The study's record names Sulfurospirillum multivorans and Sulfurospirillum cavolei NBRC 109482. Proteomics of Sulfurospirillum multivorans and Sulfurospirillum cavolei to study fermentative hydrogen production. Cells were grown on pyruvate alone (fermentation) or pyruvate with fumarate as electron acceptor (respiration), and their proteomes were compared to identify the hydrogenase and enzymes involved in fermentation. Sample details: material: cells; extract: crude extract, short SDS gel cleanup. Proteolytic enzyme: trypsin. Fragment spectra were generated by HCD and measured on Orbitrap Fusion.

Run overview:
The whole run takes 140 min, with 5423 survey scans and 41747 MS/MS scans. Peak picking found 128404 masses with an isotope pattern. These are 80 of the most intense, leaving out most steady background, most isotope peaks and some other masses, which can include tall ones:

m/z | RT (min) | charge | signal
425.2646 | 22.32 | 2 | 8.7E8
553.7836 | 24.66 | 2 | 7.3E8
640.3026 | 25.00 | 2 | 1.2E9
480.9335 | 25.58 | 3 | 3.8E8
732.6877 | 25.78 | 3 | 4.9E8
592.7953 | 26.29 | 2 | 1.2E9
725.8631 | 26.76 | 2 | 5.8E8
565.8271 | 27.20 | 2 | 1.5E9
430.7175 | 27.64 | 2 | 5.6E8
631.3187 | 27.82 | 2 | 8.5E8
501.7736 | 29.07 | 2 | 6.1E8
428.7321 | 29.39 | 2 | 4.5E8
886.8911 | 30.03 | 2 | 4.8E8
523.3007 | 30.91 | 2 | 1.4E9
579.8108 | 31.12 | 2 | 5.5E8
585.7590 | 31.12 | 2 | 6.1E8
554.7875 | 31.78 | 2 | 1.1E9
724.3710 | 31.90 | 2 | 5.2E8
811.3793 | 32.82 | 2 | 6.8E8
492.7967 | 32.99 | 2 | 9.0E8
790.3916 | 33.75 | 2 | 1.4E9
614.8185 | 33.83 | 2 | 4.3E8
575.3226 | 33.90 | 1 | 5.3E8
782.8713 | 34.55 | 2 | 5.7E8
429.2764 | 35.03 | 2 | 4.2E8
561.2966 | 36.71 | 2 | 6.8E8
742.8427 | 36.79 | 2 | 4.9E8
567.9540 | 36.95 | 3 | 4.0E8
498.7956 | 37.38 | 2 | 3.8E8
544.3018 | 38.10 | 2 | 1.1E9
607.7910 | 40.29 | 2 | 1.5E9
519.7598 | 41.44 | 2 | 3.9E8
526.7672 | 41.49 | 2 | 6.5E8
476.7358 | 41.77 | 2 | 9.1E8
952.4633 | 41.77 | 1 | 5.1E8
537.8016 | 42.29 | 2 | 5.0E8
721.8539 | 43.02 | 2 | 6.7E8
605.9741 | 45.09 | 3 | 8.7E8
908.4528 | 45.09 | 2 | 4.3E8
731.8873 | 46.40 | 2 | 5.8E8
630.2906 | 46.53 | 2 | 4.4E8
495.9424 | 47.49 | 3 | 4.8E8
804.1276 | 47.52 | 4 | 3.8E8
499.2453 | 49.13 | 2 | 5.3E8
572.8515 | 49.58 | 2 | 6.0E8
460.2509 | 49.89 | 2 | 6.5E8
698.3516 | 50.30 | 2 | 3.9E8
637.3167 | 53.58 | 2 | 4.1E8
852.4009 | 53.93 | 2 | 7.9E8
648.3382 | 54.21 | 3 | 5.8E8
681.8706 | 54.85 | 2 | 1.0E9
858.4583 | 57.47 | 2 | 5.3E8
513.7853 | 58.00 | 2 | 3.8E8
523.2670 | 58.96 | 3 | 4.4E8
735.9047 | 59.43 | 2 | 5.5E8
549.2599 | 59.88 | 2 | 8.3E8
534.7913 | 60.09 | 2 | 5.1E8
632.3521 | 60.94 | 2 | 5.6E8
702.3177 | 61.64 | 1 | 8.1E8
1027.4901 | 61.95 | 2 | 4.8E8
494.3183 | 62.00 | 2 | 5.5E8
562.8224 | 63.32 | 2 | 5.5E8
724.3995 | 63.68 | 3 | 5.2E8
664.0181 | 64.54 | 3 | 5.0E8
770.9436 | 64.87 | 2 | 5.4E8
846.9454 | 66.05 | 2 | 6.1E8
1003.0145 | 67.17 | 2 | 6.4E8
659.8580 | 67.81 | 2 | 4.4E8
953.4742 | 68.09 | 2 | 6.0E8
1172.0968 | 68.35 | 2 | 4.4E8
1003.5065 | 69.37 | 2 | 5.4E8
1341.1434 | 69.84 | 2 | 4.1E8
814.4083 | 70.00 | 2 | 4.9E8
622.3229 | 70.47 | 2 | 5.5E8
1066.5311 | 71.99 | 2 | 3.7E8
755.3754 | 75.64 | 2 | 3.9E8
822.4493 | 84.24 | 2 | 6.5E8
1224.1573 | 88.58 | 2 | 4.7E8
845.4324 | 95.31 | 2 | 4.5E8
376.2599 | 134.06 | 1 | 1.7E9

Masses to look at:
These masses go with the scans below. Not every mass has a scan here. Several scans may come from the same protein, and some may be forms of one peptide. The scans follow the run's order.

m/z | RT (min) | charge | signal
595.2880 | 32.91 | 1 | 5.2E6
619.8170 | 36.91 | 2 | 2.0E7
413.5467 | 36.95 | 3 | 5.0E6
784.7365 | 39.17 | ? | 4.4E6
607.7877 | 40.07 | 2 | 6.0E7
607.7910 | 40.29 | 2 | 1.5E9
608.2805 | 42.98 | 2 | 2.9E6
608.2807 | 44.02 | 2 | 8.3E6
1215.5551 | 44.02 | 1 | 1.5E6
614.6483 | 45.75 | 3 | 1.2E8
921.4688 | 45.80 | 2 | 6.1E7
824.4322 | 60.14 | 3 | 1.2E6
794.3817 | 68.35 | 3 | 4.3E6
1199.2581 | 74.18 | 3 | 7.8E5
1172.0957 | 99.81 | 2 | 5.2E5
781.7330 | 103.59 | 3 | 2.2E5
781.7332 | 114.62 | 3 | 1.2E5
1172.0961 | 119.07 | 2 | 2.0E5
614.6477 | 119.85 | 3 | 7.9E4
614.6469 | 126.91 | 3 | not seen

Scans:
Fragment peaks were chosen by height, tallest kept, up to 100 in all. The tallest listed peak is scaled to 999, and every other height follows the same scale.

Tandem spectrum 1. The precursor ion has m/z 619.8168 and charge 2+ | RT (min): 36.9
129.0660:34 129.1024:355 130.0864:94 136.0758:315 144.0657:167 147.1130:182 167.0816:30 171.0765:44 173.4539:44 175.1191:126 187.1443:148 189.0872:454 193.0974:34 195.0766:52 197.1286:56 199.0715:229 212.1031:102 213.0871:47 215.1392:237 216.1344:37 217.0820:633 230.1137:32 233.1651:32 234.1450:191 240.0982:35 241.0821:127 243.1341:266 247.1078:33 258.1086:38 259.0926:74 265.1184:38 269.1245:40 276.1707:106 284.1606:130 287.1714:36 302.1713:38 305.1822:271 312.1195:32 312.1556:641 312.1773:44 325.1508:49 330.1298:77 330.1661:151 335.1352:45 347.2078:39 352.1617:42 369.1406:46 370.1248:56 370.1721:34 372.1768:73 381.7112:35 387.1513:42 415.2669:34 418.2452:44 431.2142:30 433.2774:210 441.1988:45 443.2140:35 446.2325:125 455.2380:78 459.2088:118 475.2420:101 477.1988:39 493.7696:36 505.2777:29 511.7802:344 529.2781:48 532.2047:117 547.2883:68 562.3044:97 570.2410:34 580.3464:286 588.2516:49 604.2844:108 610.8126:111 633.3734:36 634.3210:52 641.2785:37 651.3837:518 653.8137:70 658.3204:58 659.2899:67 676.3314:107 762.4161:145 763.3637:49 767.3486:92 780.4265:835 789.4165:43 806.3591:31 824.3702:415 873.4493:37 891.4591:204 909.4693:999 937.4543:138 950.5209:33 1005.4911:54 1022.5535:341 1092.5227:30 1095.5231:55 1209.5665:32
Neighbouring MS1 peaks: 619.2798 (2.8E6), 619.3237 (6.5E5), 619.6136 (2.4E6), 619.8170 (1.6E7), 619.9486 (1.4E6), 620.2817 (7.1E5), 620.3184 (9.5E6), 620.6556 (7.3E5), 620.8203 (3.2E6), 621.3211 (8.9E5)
Ions assigned:
ion	m/z
y1-H2O	129.1024
y1-NH3	130.0864
y1	147.1130
internal TL-CO	187.1443
a2	189.0872
internal TL-H2O	197.1286
b2-H2O	199.0715
internal TL	215.1392
y2-H2O	216.1344
b2	217.0820
y2	234.1450
internal EE-H2O	241.0821
internal LE	243.1341
internal EE	259.0926
internal FK	276.1707
y3-H2O	287.1714
a3	302.1713
y3	305.1822
internal EEA-H2O	312.1195
b3-H2O	312.1556
internal EEA	330.1298
b3	330.1661
internal AFK	347.2078
internal LEE	372.1768
y7-H2O++	381.7112
y4-H2O	415.2669
internal AFKA	418.2452
a4	431.2142
y4	433.2774
b4-H2O	441.1988
internal LEEA	443.2140
y8-H2O++	446.2325
y8++	455.2380
b4	459.2088
internal EEAF	477.1988
y9++	511.7802
y10++	562.3044
b5-H2O	570.2410
y5	580.3464
b5	588.2516
parent-H2O++	610.8126
y6-H2O	633.3734
b6-H2O	641.2785
y6	651.3837
b6	659.2899
y7-H2O	762.4161
y7	780.4265
b7	806.3591
y8-H2O	891.4591
y8	909.4693
b9	1005.4911
y9	1022.5535
b10	1092.5227
What it could be:
* DTLEEAFKASK (99%)
From: Porin (SMUL_3013, A0AA86DZD5)

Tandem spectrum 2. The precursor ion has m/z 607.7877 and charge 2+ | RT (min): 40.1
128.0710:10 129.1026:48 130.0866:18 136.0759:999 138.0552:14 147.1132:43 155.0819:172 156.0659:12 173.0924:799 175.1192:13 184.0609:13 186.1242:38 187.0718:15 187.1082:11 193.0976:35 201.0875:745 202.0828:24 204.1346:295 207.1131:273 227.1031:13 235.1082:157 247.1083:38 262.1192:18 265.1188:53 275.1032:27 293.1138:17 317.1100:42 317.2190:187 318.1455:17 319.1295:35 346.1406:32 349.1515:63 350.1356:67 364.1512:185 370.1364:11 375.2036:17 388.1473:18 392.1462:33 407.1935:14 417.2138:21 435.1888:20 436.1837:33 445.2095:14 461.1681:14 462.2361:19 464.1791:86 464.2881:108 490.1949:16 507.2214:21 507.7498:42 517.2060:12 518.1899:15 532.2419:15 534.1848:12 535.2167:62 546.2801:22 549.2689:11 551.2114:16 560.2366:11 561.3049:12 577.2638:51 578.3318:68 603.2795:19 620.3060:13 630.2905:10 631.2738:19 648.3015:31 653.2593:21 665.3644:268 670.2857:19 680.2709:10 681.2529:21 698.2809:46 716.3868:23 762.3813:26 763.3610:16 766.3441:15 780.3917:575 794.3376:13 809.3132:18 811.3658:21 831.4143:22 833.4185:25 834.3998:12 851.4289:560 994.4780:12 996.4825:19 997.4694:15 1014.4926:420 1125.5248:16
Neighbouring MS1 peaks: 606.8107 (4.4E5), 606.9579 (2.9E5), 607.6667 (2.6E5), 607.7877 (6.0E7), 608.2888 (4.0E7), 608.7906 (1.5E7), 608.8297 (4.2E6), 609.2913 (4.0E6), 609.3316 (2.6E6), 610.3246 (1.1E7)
Ions assigned:
ion	m/z
y1-H2O	129.1026
y1-NH3	130.0866
Y immonium	136.0759
y1	147.1132
a2	173.0924
y2-H2O	186.1242
internal AD	187.0718
y2-NH3	187.1082
b2	201.0875
internal SN	202.0828
y2	204.1346
internal YA-CO	207.1131
internal YA	235.1082
internal NF	262.1192
internal EY-CO	265.1188
internal EY-H2O	275.1032
internal EY	293.1138
internal DSN	317.1100
y3	317.2190
b3-H2O	346.1406
internal SNF	349.1515
internal YAD	350.1356
b3	364.1512
internal NFL	375.2036
internal ADSN	388.1473
a4	407.1935
y8-H2O++	417.2138
b4	435.1888
internal SNFL	462.2361
internal DSNF	464.1791
y4	464.2881
y9++	507.7498
y5-NH3	561.3049
y5	578.3318
y6	665.3644
y7-H2O	762.3813
y7-NH3	763.3610
y7	780.3917
y8-H2O	833.4185
y8-NH3	834.3998
y8	851.4289
y9-H2O	996.4825
y9-NH3	997.4694
y9	1014.4926
y10-H2O	1125.5248
What it could be:
* AEYADSNFLGK (99%)
From: Porin (SMUL_3013, A0AA86DZD5)

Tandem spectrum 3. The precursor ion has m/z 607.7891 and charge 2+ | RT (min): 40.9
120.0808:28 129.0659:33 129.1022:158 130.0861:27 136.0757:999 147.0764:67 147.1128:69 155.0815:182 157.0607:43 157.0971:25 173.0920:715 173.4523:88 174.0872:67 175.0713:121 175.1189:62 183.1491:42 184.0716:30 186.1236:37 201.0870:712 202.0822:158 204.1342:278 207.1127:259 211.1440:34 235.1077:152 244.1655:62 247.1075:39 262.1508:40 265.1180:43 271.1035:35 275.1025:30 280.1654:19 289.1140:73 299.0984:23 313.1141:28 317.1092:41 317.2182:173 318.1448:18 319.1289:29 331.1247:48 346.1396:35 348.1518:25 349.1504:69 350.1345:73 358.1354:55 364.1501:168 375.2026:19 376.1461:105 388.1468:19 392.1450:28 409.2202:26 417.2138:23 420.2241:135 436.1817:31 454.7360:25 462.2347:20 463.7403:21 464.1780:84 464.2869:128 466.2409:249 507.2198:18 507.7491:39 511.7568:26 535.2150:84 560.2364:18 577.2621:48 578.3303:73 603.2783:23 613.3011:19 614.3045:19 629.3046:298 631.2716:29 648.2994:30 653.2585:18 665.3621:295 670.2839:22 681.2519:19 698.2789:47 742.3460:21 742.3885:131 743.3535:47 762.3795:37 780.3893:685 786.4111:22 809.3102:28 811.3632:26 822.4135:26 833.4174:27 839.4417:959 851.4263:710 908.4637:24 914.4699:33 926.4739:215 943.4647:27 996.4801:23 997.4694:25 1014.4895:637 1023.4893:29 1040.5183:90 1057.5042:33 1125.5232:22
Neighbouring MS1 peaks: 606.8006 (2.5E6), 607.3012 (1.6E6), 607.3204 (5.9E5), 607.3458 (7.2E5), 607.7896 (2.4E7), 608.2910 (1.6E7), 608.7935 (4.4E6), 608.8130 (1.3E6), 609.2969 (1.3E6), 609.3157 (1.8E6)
Same precursor as scan 2. Shared peaks include scan 2's y3, y4, y5, y6, y7, y8, y9 and y9++.
Ions assigned:
ion	m/z
F immonium	120.0808
y1-H2O	129.1022
y1-NH3	130.0861
Y immonium	136.0757
y1	147.1128
a2	173.0920
internal SN-CO	174.0872
internal SN-H2O	184.0716
y2-H2O	186.1236
b2	201.0870
internal SN	202.0822
y2	204.1342
internal YA-CO	207.1127
internal YA	235.1077
internal DSN-H2O	299.0984
internal DSN	317.1092
y3	317.2182
b3-H2O	346.1396
internal SNF	349.1504
internal YAD	350.1345
b3	364.1501
internal NFL	375.2026
internal ADSN	388.1468
y8-H2O++	417.2138
internal SNFL	462.2347
internal DSNF	464.1780
y4	464.2869
y9++	507.7491
y5	578.3303
y6	665.3621
y7-H2O	762.3795
y7	780.3893
y8-H2O	833.4174
y8	851.4263
y9-H2O	996.4801
y9-NH3	997.4694
y9	1014.4895
y10-H2O	1125.5232
What it could be:
* AEYADSNFLGK (99%)
From: Porin (SMUL_3013, A0AA86DZD5)

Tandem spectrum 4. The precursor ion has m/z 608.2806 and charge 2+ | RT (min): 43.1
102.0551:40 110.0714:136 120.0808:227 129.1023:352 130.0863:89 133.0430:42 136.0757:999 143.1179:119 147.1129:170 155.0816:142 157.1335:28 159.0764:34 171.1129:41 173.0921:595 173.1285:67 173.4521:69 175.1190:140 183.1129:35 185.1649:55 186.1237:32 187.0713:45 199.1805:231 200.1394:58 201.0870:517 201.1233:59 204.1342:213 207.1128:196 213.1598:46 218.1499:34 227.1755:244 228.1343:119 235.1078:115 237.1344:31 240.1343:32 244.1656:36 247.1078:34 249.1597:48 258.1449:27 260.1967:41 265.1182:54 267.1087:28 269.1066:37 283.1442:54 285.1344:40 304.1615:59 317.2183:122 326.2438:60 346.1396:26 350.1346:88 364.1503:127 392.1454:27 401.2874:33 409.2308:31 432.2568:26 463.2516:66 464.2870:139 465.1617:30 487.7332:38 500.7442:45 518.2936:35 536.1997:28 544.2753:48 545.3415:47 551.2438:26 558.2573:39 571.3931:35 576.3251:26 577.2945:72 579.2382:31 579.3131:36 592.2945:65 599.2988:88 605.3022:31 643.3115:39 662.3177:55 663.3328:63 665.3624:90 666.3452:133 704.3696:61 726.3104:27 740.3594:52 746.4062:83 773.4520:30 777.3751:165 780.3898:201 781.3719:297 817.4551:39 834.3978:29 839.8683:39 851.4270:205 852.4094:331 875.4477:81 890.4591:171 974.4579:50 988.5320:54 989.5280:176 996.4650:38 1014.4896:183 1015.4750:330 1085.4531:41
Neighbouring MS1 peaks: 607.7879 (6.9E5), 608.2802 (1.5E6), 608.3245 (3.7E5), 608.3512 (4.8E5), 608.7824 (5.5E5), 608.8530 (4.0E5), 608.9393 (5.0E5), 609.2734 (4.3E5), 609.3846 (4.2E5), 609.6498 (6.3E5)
Against scan 3, this peptide measures about 0.98 Da heavier. Shared peaks include scan 3's b2, b3, y1, y2, y3 and y4. Shifted by that mass: that scan's y5 to 579.3131, y6 to 666.3452, y7 to 781.3719, y8 to 852.4094, y9 to 1015.4750.
Ions assigned:
ion	m/z
E immonium	102.0551
F immonium	120.0808
y1-H2O	129.1023
y1-NH3	130.0863
Y immonium	136.0757
internal LG-CO	143.1179
y1	147.1129
internal AD-CO	159.0764
internal LG	171.1129
a2	173.0921
y2-H2O	186.1237
internal AD	187.0713
b2	201.0870
y2	204.1342
internal YA-CO	207.1128
internal YA	235.1078
y3	317.2183
b3-H2O	346.1396
internal YAD	350.1346
b3	364.1503
y4	464.2870
internal DSN[+0.9840]F	465.1617
y5	579.3131
y6	666.3452
y7	781.3719
y8-H2O	834.3978
y8	852.4094
y9	1015.4750
What it could be:
* AEYADSN[+0.9840]FLGK (99%)
From: Porin (SMUL_3013, A0AA86DZD5)

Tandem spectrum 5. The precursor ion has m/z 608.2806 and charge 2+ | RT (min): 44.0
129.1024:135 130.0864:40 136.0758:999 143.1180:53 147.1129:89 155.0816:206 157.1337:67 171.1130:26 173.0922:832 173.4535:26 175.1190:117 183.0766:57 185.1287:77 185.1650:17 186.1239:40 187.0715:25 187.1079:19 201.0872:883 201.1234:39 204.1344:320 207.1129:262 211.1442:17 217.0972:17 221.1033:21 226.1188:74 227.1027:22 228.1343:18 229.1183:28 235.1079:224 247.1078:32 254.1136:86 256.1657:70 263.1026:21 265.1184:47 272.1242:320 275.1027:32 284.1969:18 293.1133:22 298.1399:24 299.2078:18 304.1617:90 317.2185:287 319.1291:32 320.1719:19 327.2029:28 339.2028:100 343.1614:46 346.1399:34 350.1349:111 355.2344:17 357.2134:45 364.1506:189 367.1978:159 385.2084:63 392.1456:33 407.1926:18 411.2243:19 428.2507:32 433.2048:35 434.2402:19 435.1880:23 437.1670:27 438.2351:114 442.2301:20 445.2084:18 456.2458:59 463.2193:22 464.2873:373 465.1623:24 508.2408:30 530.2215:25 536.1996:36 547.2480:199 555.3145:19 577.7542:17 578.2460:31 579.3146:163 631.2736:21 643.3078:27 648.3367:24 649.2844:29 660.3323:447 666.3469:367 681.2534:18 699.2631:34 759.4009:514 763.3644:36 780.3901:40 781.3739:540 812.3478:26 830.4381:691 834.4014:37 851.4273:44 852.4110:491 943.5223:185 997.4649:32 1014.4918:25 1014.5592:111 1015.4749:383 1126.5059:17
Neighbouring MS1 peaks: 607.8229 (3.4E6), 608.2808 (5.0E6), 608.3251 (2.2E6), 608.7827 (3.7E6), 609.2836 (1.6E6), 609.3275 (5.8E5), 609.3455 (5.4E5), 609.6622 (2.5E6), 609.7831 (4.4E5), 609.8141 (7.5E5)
The same precursor as scan 4. Shared peaks include scan 4's y2, y3, y4, y5, y6, y7, y8 and y9.
Ions assigned:
ion	m/z
y1-H2O	129.1024
y1-NH3	130.0864
Y immonium	136.0758
internal LG-CO	143.1180
y1	147.1129
internal LG	171.1130
a2	173.0922
b2-H2O	183.0766
y2-H2O	186.1239
internal AD	187.0715
y2-NH3	187.1079
b2	201.0872
y2	204.1344
internal YA-CO	207.1129
internal YA	235.1079
internal N[+0.9840]F	263.1026
internal EY-CO	265.1184
internal EY-H2O	275.1027
internal EY	293.1133
y3-H2O	299.2078
y3	317.2185
b3-H2O	346.1399
internal YAD	350.1349
b3	364.1506
a4	407.1926
b4	435.1880
internal YADS	437.1670
internal SN[+0.9840]FL	463.2193
y4	464.2873
internal DSN[+0.9840]F	465.1623
y9++	508.2408
y5	579.3146
y6-H2O	648.3367
y6	666.3469
y7-H2O	763.3644
y7	781.3739
y8-H2O	834.4014
y8	852.4110
y9-H2O	997.4649
y9	1015.4749
y10-H2O	1126.5059
What it could be:
* AEYADSN[+0.9840]FLGK (99%)
From: Porin (SMUL_3013, A0AA86DZD5)

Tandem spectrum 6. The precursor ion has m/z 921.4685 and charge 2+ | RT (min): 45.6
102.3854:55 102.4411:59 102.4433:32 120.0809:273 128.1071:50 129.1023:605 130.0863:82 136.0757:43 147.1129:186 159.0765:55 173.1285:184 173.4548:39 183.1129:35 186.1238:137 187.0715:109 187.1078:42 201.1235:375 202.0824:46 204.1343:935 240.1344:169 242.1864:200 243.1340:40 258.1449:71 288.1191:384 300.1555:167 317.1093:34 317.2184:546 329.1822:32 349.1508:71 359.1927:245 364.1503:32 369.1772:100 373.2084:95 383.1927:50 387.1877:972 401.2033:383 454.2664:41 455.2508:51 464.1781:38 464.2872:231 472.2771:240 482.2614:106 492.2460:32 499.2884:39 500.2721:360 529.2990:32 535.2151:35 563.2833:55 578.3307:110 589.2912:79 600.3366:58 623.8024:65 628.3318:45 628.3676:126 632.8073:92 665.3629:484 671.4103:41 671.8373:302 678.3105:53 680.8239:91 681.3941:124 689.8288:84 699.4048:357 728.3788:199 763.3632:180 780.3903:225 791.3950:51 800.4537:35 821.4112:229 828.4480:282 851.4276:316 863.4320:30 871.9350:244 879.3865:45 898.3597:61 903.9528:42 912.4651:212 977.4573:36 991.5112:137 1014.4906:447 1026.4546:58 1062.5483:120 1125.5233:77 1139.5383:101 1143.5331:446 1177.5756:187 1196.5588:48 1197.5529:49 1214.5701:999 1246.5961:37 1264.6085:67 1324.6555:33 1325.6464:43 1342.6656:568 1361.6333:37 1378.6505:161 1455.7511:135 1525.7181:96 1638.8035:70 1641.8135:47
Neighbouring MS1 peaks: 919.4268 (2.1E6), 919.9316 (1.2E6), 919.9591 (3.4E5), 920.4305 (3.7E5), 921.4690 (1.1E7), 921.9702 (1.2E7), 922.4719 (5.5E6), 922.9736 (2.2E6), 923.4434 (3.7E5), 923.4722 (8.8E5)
Compared with scan 3, the neutral mass is about 627.36 Da heavier. Recurring here: scan 3's y2, y3, y4, y5, y6, y7, y8 and y9. Moved by the same mass, divided by the ion's charge: that scan's b2 to 828.4480 (b8 here), b3 to 991.5112 (b9 here), y9++ to 821.4112 (y15++ here).
Ions assigned:
ion	m/z
F immonium	120.0809
y1-H2O	129.1023
y1-NH3	130.0863
Y immonium	136.0757
y1	147.1129
internal TG	159.0765
a2	173.1285
b2-H2O	183.1129
y2-H2O	186.1238
internal GE	187.0715
y2-NH3	187.1078
b2	201.1235
internal SN	202.0824
y2	204.1343
b3-H2O	240.1344
internal IK	242.1864
internal EI	243.1340
b3	258.1449
internal TGE	288.1191
internal GEI	300.1555
internal DSN	317.1093
y3	317.2184
internal KAE	329.1822
internal SNF	349.1508
a4	359.1927
internal AEY	364.1503
b4-H2O	369.1772
b4	387.1877
internal TGEI	401.2033
internal DSNF	464.1781
y4	464.2872
a5	472.2771
b5-H2O	482.2614
internal KAEY	492.2460
b5	500.2721
y5	578.3307
b11++	589.2912
b12-H2O++	623.8024
b6	628.3676
b12++	632.8073
y6	665.3629
a7	671.4103
y12++	671.8373
b13-H2O++	680.8239
b7-H2O	681.3941
b13++	689.8288
b7	699.4048
y13++	728.3788
b14++	763.3632
y7	780.3903
a8	800.4537
y15++	821.4112
b8	828.4480
y8	851.4276
y16++	871.9350
parent-H2O++	912.4651
b9	991.5112
y9	1014.4906
b10	1062.5483
y10-H2O	1125.5233
y10	1143.5331
b11	1177.5756
y11-H2O	1196.5588
y11-NH3	1197.5529
y11	1214.5701
b12-H2O	1246.5961
b12	1264.6085
y12-H2O	1324.6555
y12-NH3	1325.6464
y12	1342.6656
b13-NH3	1361.6333
b13	1378.6505
y13	1455.7511
b14	1525.7181
b15	1638.8035
y15	1641.8135
What it could be:
* VTGEIKAEYADSNFLGK (99%)
From: Porin (SMUL_3013, A0AA86DZD5)

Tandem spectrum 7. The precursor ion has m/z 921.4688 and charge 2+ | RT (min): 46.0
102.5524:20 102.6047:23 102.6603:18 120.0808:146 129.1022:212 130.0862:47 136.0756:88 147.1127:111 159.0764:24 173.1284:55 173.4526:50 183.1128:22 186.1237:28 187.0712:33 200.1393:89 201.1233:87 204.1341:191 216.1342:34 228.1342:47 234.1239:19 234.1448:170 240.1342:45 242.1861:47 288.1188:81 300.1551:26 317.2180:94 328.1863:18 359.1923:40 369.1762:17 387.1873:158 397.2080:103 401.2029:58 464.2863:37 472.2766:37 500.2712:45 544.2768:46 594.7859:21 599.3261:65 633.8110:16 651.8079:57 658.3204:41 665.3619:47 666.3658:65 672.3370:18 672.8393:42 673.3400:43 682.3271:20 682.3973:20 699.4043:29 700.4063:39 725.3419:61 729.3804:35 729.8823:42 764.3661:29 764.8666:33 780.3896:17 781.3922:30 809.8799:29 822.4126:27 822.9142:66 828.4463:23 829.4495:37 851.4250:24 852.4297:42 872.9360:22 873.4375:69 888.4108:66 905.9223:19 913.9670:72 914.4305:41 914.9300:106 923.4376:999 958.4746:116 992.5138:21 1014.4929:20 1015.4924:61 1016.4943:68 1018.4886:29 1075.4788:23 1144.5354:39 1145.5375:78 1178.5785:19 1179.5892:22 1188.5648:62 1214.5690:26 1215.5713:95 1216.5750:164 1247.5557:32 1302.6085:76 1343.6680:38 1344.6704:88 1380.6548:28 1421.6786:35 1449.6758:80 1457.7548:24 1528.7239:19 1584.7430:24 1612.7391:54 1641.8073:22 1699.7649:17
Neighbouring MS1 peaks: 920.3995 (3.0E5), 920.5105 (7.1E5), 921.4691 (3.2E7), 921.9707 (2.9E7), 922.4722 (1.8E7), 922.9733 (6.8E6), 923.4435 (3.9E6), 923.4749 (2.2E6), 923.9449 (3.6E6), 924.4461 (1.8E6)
Same precursor as scan 6 and at about the same time. Recurring here: scan 6's y3, y4, y6, y7, y8, y9, y11 and y15.
Ions assigned:
ion	m/z
F immonium	120.0808
y1-H2O	129.1022
y1-NH3	130.0862
Y immonium	136.0756
y1	147.1127
a2	173.1284
b2-H2O	183.1128
y2-H2O	186.1237
b2	201.1233
y2	204.1341
b3-H2O	240.1342
internal TGE	288.1188
internal GEI	300.1551
y3	317.2180
a4	359.1923
b4-H2O	369.1762
b4	387.1873
internal TGEI	401.2029
y4	464.2863
a5	472.2766
b5	500.2712
y6	665.3619
b7	699.4043
y7	780.3896
b8	828.4463
y8	851.4250
y9	1014.4929
y11	1214.5690
y15	1641.8073
What it could be:
* VTGEIKAEYADSNFLGK (99%)
From: Porin (SMUL_3013, A0AA86DZD5)

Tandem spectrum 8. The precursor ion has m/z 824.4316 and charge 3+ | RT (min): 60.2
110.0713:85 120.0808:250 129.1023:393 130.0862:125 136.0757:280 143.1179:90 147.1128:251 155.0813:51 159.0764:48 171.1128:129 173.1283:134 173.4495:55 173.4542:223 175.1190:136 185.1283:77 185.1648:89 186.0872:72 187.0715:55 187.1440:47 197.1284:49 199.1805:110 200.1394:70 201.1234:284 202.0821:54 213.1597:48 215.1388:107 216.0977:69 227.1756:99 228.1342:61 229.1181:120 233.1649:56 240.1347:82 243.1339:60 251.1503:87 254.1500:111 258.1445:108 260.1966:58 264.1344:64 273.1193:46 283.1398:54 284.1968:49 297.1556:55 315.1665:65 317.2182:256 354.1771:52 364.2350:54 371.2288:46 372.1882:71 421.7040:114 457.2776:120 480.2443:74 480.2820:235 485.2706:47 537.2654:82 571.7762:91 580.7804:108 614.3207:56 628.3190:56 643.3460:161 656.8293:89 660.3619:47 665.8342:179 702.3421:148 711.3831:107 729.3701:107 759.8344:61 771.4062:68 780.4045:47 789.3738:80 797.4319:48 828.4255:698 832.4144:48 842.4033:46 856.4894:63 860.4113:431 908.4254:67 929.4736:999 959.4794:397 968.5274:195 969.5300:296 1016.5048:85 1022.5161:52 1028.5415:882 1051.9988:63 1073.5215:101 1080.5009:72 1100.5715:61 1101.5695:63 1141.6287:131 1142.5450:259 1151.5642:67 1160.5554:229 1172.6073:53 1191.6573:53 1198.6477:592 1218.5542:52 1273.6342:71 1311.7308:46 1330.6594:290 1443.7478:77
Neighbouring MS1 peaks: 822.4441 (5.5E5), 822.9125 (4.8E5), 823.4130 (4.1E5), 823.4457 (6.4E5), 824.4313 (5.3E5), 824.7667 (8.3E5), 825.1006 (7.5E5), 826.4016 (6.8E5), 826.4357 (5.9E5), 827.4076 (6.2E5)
Ions assigned:
ion	m/z
y1-H2O	129.1023
y1-NH3	130.0862
Y immonium	136.0757
internal AV-CO	143.1179
y1	147.1128
internal AS	159.0764
internal AV	171.1128
internal SL-CO	173.1283
internal IV-CO	185.1648
internal GQ	186.0872
b2	200.1394
internal SL	201.1234
internal GGS	202.0821
internal IV	213.1597
internal AVG	228.1342
internal VSA-H2O	240.1347
internal VSA	258.1445
y2	260.1966
internal LGI	284.1968
internal SAVG	315.1665
y3	317.2182
internal SLGI	371.2288
internal NVSA	372.1882
b9-H2O++	421.7040
b10++	480.2443
y4	480.2820
b12++	537.2654
b13-H2O++	571.7762
b13++	580.7804
b14-H2O++	628.3190
y5	643.3460
b15-H2O++	656.8293
b15++	665.8342
b7	702.3421
y6	771.4062
b8	789.3738
y16-H2O++	797.4319
y7	828.4255
a9	832.4144
b9-H2O	842.4033
b9	860.4113
y8	929.4736
b10	959.4794
b11	1016.5048
y9	1028.5415
b12	1073.5215
y10	1141.6287
b13-H2O	1142.5450
b13	1160.5554
y11	1198.6477
b14	1273.6342
y12	1311.7308
b15	1330.6594
b16	1443.7478
What it could be:
* KASSDNVSAVGGSLGIVTGQYYGLK (99%)
From: Porin (SMUL_3013, A0AA86DZD5)

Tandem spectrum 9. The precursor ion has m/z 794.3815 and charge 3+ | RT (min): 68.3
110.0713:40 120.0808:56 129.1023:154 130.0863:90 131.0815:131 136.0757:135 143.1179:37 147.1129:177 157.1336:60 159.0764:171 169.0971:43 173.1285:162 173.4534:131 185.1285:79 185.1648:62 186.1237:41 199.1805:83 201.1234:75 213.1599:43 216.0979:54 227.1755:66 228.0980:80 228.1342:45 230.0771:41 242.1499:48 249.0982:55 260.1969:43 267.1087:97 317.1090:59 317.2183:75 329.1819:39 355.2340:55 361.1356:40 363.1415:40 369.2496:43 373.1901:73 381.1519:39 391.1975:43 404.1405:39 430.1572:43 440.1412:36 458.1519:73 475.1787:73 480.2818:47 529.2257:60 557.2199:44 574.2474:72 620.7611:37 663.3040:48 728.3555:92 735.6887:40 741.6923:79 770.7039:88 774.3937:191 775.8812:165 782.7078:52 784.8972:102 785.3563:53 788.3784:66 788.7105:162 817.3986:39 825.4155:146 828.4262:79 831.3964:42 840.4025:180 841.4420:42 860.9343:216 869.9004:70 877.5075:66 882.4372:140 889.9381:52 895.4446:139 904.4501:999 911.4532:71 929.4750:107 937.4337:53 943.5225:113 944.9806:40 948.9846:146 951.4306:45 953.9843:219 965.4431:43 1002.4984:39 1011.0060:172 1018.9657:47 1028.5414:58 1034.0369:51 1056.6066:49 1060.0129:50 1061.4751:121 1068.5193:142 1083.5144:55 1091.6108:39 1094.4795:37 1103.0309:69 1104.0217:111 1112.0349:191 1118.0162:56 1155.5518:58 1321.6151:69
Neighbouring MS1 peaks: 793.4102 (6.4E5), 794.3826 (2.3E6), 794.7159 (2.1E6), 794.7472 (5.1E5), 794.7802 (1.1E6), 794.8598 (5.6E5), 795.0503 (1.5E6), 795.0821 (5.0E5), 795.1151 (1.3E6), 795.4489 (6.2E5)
Ions assigned: -
What it could be: none found

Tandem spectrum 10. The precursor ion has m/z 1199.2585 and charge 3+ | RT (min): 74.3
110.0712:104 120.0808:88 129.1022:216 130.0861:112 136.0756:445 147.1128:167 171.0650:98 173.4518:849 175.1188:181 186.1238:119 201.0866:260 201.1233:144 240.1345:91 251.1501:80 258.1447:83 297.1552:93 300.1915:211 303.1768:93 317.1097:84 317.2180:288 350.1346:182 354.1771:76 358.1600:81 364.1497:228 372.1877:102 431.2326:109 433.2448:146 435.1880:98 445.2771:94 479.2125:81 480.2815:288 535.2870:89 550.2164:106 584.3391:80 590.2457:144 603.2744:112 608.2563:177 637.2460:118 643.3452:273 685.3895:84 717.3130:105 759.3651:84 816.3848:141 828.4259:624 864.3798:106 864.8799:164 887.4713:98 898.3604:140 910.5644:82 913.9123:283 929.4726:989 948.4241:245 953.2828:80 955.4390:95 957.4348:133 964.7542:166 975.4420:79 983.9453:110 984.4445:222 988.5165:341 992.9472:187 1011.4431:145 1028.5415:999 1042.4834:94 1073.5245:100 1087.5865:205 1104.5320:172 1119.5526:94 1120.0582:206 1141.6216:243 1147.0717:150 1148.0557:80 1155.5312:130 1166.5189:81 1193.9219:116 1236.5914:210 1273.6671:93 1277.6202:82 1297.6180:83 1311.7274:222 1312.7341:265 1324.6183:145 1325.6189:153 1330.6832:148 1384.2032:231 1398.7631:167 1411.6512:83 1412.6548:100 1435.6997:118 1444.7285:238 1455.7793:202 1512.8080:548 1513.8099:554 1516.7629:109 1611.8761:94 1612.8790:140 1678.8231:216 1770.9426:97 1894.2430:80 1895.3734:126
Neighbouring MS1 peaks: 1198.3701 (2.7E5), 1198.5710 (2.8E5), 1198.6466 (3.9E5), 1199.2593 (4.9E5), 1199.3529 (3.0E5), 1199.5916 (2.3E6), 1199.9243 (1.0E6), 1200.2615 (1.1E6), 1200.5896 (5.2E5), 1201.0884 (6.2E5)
Against scan 8, the neutral mass is about 1124.48 Da heavier. Recurring here: scan 8's y3, y4, y5, y7, y8, y9, y10 and y12. Shifted by that mass, divided by the ion's charge: scan 8's b2 to 1324.6183 (b12 here), b10++ to 1042.4834 (b20++ here).
Ions assigned:
ion	m/z
F immonium	120.0808
y1-H2O	129.1022
y1-NH3	130.0861
Y immonium	136.0756
y1	147.1128
b2	201.0866
internal SL	201.1233
internal VSA-H2O	240.1345
internal VSA	258.1447
y3-NH3	300.1915
internal DSN	317.1097
y3	317.2180
internal YAD	350.1346
b3	364.1497
internal NVSA	372.1877
b4	435.1880
y4	480.2815
b5	550.2164
b6	637.2460
y5	643.3452
y7	828.4259
b16++	864.3798
b16++ iso1	864.8799
b8	898.3604
b17++	913.9123
y8	929.4726
b18-H2O++	948.4241
b18++	957.4348
b19-H2O++	983.9453
b19-H2O++ iso1	984.4445
b19++	992.9472
b9	1011.4431
y9	1028.5415
b20++	1042.4834
y10	1141.6216
y12	1311.7274
y12 iso1	1312.7341
b12	1324.6183
b12 iso1	1325.6189
y13	1398.7631
b13	1411.6512
b13 iso1	1412.6548
y14	1455.7793
y15	1512.8080
y15 iso1	1513.8099
y16	1611.8761
y16 iso1	1612.8790
What it could be:
* AEYADSNFLGK[+57.0215]ASSDNVSAVGGSLGIVTGQYYGLK (70%)
From: Porin (SMUL_3013, A0AA86DZD5), if the peptide is right

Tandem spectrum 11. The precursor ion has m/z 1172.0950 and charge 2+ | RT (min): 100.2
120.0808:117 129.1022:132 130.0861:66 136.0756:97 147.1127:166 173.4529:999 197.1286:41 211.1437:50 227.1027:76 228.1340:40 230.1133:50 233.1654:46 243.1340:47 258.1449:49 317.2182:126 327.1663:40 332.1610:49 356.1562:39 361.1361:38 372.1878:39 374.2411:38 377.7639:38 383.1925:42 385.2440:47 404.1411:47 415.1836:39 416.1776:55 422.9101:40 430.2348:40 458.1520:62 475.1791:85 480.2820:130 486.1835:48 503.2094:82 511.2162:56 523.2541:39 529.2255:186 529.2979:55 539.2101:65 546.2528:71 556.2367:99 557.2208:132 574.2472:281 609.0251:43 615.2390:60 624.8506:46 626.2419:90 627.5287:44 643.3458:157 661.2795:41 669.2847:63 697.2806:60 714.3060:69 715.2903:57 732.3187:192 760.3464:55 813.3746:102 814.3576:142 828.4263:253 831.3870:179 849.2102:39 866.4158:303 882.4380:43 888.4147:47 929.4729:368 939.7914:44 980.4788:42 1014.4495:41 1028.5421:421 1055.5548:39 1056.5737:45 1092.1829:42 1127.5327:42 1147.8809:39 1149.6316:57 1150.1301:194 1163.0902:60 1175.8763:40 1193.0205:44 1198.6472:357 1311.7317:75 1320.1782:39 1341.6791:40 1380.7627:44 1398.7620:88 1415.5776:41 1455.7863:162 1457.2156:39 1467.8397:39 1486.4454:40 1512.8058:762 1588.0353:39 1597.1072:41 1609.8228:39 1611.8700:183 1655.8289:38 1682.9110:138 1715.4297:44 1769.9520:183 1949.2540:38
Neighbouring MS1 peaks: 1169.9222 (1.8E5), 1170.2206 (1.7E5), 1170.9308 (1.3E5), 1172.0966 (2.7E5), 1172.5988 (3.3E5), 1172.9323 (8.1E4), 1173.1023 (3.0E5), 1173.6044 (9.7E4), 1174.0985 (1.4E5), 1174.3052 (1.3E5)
Relative to scan 8, the neutral mass is about 128.10 Da lighter. The peaks in common include scan 8's y3, y4, y5, y7, y8, y9, y11 and y12. Shifted by that mass: that scan's b7 to 574.2472 (b6 here), b8 to 661.2795 (b7 here), b9 to 732.3187 (b8 here), b10 to 831.3870 (b9 here), b11 to 888.4147 (b10 here).
Ions assigned:
ion	m/z
y1-H2O	129.1022
y1-NH3	130.0861
Y immonium	136.0756
y1	147.1127
internal AVG	228.1340
internal VSA	258.1449
y3	317.2182
b4	361.1361
internal NVSA	372.1878
internal SSDN	404.1411
internal SDNV	416.1776
b5-NH3	458.1520
b5	475.1791
y4	480.2820
a6	546.2528
b6-H2O	556.2367
b6-NH3	557.2208
b6	574.2472
y5	643.3458
b7	661.2795
b8-H2O	714.3060
b8-NH3	715.2903
b8	732.3187
b9-H2O	813.3746
b9-NH3	814.3576
y7	828.4263
b9	831.3870
b10	888.4147
y8	929.4729
b12-H2O	1014.4495
y9	1028.5421
b13-H2O	1127.5327
parent-H2O++	1163.0902
y11	1198.6472
y12	1311.7317
y13-H2O	1380.7627
y13	1398.7620
y14	1455.7863
y15	1512.8058
y16	1611.8700
y17	1682.9110
y18	1769.9520
What it could be:
* ASSDNVSAVGGSLGIVTGQYYGLK (99%)
From: Porin (SMUL_3013, A0AA86DZD5)

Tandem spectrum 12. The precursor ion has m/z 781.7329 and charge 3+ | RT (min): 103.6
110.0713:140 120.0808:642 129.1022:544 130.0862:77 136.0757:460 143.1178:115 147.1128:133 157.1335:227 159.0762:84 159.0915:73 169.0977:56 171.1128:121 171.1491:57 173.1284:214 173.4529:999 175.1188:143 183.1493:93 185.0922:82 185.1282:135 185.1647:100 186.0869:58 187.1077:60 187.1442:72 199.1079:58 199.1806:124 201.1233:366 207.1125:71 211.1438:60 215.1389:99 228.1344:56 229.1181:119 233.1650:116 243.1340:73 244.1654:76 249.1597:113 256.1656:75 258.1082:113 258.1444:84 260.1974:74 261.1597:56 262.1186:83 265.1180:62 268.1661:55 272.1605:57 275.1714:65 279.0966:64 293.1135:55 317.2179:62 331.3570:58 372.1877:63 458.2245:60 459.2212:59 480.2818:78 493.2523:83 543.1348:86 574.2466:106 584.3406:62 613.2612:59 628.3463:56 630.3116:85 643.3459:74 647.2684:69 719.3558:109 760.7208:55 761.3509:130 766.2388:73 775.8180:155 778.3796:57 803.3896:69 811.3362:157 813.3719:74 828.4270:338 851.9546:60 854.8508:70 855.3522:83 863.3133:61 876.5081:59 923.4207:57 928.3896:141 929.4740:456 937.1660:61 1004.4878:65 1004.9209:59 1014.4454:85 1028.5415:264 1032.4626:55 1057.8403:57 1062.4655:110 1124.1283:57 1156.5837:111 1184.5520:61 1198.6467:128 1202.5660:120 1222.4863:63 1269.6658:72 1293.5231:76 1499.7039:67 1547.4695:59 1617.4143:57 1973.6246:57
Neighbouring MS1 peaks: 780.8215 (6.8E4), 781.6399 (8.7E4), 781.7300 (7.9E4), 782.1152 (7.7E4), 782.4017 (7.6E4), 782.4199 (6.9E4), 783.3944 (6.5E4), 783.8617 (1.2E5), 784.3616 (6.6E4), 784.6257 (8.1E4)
The same neutral mass as scan 11, in a different charge state, but 3 min later. The peaks in common include scan 11's y1, y3, y4, y5, y7, y8, y9 and y11.
Ions assigned:
ion	m/z
y1-H2O	129.1022
y1-NH3	130.0862
Y immonium	136.0757
y1	147.1128
b2	159.0762
internal AVG	228.1344
internal VSA	258.1444
y2	260.1974
y3	317.2179
internal NVSA	372.1877
y4	480.2818
b6	574.2466
y5	643.3459
b9-H2O	813.3719
y7	828.4270
y8	929.4740
b12-H2O	1014.4454
y9	1028.5415
b12	1032.4626
b14-H2O	1184.5520
y11	1198.6467
b14	1202.5660
What it could be:
* ASSDNVSAVGGSLGIVTGQYYGLK (99%)
From: Porin (SMUL_3013, A0AA86DZD5)

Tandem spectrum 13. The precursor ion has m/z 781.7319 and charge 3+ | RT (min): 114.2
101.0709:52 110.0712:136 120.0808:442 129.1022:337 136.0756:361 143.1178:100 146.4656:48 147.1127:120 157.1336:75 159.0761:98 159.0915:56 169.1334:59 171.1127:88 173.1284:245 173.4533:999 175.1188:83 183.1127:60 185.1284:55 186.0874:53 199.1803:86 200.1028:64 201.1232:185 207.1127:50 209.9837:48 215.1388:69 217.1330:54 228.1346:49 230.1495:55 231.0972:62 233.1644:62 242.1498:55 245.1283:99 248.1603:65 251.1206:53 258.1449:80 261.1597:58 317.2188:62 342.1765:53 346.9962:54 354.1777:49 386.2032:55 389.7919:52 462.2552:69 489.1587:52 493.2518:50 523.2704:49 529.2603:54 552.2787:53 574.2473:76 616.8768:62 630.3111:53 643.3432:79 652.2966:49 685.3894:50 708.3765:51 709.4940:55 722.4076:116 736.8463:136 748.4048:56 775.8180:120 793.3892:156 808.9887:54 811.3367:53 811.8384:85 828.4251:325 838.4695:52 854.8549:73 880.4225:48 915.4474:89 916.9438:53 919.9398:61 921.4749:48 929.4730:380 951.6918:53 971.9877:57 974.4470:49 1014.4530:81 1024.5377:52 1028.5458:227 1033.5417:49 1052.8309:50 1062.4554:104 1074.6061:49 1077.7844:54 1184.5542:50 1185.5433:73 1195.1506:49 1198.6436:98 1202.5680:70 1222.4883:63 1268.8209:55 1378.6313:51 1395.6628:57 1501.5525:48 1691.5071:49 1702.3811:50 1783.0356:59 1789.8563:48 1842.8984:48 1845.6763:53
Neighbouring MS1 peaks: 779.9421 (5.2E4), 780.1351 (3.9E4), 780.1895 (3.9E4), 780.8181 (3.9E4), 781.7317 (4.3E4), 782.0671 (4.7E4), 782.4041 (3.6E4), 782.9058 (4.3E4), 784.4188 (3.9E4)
The same neutral mass as scan 11, in a different charge state, but 14 min later. Shared peaks include that scan's b6, y1, y3, y5, y7, y8, y9 and y11.
Ions assigned:
ion	m/z
Q immonium	101.0709
y1-H2O	129.1022
Y immonium	136.0756
y1	147.1127
b2	159.0761
internal AVG	228.1346
internal VSA	258.1449
y3	317.2188
y6++	386.2032
b6	574.2473
y5	643.3432
y15-NH3++	748.4048
y7	828.4251
y8	929.4730
b12-H2O	1014.4530
y9	1028.5458
b14-H2O	1184.5542
b14-NH3	1185.5433
y11	1198.6436
b14	1202.5680
What it could be:
* ASSDNVSAVGGSLGIVTGQYYGLK (90%)
From: Porin (SMUL_3013, A0AA86DZD5)

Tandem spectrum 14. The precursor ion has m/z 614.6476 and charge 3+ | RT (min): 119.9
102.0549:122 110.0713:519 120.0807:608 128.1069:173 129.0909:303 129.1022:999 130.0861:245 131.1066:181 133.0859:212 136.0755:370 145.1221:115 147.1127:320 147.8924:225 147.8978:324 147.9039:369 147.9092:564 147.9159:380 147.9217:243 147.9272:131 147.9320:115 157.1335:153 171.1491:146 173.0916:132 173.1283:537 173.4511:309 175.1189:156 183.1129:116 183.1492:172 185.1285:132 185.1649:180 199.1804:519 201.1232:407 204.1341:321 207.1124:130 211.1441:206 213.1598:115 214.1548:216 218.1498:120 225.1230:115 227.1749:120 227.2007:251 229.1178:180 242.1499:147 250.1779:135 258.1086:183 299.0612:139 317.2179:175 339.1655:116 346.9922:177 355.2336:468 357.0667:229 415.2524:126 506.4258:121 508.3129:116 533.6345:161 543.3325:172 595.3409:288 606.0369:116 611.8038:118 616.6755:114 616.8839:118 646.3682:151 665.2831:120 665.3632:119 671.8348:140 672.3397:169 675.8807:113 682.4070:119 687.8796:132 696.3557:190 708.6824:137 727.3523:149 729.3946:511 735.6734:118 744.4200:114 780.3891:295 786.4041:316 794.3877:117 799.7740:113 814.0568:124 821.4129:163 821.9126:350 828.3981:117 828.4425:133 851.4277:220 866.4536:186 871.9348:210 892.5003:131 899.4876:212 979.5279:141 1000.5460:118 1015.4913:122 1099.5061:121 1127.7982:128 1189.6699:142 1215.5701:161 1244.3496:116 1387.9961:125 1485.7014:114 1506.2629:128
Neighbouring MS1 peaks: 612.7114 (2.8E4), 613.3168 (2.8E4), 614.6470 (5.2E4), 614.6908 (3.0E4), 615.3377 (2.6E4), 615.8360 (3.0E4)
Same neutral mass as scan 6, at another charge, but 74 min later. Recurring here: that scan's y2, y3, y6, y7, y8, y12++, y15++ and y16++.
Ions assigned:
ion	m/z
E immonium	102.0549
F immonium	120.0807
y1-H2O	129.1022
y1-NH3	130.0861
Y immonium	136.0755
y1	147.1127
a2	173.1283
b2-H2O	183.1129
b2	201.1232
y2	204.1341
y3	317.2179
y6	665.3632
y12++	671.8348
y12++ iso1	672.3397
y7	780.3891
y15++	821.4129
b8	828.4425
y8	851.4277
y16++	871.9348
What it could be:
* VTGEIKAEYADSNFLGK (99%)
From: Porin (SMUL_3013, A0AA86DZD5)

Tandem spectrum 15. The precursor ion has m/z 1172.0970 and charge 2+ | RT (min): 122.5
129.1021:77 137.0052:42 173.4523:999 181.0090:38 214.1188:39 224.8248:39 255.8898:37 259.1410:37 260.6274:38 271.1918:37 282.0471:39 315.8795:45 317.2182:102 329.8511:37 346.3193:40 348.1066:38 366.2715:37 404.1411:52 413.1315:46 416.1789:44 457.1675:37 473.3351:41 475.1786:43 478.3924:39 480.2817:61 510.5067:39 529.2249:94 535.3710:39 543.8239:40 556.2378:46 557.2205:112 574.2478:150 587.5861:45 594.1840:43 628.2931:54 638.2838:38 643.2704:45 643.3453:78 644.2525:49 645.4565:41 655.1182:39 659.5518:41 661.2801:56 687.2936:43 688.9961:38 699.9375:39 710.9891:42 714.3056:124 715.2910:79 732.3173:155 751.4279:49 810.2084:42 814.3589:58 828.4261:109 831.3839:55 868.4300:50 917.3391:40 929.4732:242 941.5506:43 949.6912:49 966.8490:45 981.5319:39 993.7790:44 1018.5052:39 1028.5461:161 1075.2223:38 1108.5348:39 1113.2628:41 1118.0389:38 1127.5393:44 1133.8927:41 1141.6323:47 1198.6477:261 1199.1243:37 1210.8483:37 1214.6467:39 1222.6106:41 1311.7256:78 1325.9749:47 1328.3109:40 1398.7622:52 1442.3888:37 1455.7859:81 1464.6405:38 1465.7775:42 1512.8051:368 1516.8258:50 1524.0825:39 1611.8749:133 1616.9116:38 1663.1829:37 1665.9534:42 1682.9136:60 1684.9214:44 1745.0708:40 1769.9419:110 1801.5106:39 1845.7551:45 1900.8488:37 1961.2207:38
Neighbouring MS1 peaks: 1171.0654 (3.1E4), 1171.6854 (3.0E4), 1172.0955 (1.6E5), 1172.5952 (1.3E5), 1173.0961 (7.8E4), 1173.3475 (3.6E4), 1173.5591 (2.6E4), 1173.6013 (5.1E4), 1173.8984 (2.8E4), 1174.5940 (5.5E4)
Same neutral mass as scan 12, in a different charge state, but 19 min later. Shared peaks include that scan's b6, y3, y4, y5, y7, y8, y9 and y11.
Ions assigned:
ion	m/z
y1-H2O	129.1021
internal NV	214.1188
y3	317.2182
internal SSDN	404.1411
internal SDNV	416.1789
b5-H2O	457.1675
b5	475.1786
y4	480.2817
b6-H2O	556.2378
b6-NH3	557.2205
b6	574.2478
b7-H2O	643.2704
y5	643.3453
b7-NH3	644.2525
b7	661.2801
b8-H2O	714.3056
b8-NH3	715.2910
b8	732.3173
b9-NH3	814.3589
y7	828.4261
b9	831.3839
y8	929.4732
y9	1028.5461
b13-H2O	1127.5393
y10	1141.6323
y11	1198.6477
y12	1311.7256
y13	1398.7622
y14	1455.7859
y15	1512.8051
y16	1611.8749
y17	1682.9136
y18	1769.9419
What it could be:
* ASSDNVSAVGGSLGIVTGQYYGLK (99%)
From: Porin (SMUL_3013, A0AA86DZD5)

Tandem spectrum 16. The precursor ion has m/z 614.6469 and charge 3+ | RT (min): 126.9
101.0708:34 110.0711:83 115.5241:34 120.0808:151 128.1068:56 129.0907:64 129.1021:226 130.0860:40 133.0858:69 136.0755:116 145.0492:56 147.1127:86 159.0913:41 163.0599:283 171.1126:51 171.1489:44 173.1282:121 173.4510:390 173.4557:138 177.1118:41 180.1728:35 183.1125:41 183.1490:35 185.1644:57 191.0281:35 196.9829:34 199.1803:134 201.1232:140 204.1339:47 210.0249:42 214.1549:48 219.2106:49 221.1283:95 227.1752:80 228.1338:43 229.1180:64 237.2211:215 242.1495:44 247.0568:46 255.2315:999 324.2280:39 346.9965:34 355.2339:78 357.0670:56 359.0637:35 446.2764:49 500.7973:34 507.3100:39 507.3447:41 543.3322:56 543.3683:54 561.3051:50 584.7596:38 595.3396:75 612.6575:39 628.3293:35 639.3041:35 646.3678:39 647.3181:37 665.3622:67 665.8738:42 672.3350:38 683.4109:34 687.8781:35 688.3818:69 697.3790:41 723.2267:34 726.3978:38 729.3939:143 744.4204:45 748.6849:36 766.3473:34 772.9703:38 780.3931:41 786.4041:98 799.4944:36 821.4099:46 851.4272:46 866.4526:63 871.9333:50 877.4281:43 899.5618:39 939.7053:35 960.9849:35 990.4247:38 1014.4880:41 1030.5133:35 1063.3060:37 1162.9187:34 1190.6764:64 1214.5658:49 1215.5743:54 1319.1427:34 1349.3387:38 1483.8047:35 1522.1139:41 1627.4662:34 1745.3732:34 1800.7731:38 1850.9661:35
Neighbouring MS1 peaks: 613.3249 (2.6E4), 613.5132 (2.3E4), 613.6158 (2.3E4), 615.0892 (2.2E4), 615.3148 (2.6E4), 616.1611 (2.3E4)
Same precursor as scan 14, but 7 min later. Recurring here: scan 14's b2, y1, y2, y6, y7, y8, y15++ and y16++.
Ions assigned:
ion	m/z
F immonium	120.0808
y1-H2O	129.1021
y1-NH3	130.0860
Y immonium	136.0755
y1	147.1127
a2	173.1282
b2-H2O	183.1125
b2	201.1232
y2	204.1339
y4-H2O	446.2764
y5-NH3	561.3051
y6	665.3622
y7	780.3931
y15++	821.4099
y8	851.4272
y16++	871.9333
y9	1014.4880
y11	1214.5658
y11 iso1	1215.5743
What it could be:
* VTGEIKAEYADSNFLGK (99%)
From: Porin (SMUL_3013, A0AA86DZD5)

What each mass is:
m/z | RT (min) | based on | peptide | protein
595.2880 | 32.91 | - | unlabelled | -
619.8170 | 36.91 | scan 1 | DTLEEAFKASK | Porin (A0AA86DZD5)
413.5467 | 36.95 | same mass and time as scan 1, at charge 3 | DTLEEAFKASK | Porin (A0AA86DZD5)
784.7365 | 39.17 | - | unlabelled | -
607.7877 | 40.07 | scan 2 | AEYADSNFLGK | Porin (A0AA86DZD5)
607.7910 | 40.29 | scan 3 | AEYADSNFLGK | Porin (A0AA86DZD5)
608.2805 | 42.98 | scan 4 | AEYADSN[+0.9840]FLGK | Porin (A0AA86DZD5)
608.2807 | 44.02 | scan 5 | AEYADSN[+0.9840]FLGK | Porin (A0AA86DZD5)
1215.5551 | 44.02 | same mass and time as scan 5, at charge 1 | AEYADSN[+0.9840]FLGK | Porin (A0AA86DZD5)
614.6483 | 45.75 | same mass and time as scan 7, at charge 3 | VTGEIKAEYADSNFLGK | Porin (A0AA86DZD5)
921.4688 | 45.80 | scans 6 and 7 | VTGEIKAEYADSNFLGK | Porin (A0AA86DZD5)
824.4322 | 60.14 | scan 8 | KASSDNVSAVGGSLGIVTGQYYGLK | Porin (A0AA86DZD5)
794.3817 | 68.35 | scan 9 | unlabelled | -
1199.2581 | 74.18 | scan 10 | AEYADSNFLGK[+57.0215]ASSDNVSAVGGSLGIVTGQYYGLK (uncertain) | Porin (A0AA86DZD5), if the peptide is right
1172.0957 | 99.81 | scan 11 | ASSDNVSAVGGSLGIVTGQYYGLK | Porin (A0AA86DZD5)
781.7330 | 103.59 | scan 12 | ASSDNVSAVGGSLGIVTGQYYGLK | Porin (A0AA86DZD5)
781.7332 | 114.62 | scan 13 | ASSDNVSAVGGSLGIVTGQYYGLK | Porin (A0AA86DZD5)
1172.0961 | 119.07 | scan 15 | ASSDNVSAVGGSLGIVTGQYYGLK | Porin (A0AA86DZD5)
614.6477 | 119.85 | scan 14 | VTGEIKAEYADSNFLGK | Porin (A0AA86DZD5)
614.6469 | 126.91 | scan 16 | VTGEIKAEYADSNFLGK | Porin (A0AA86DZD5)

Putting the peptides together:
- Scans 1, 2, 3, 4, 5, 6, 7, 8, 11, 12, 13, 14, 15 and 16: 5 peptides of Porin (SMUL_3013, A0AA86DZD5). These scans cover residues 22-73 of its 416 residues. Scan 10 may belong here too.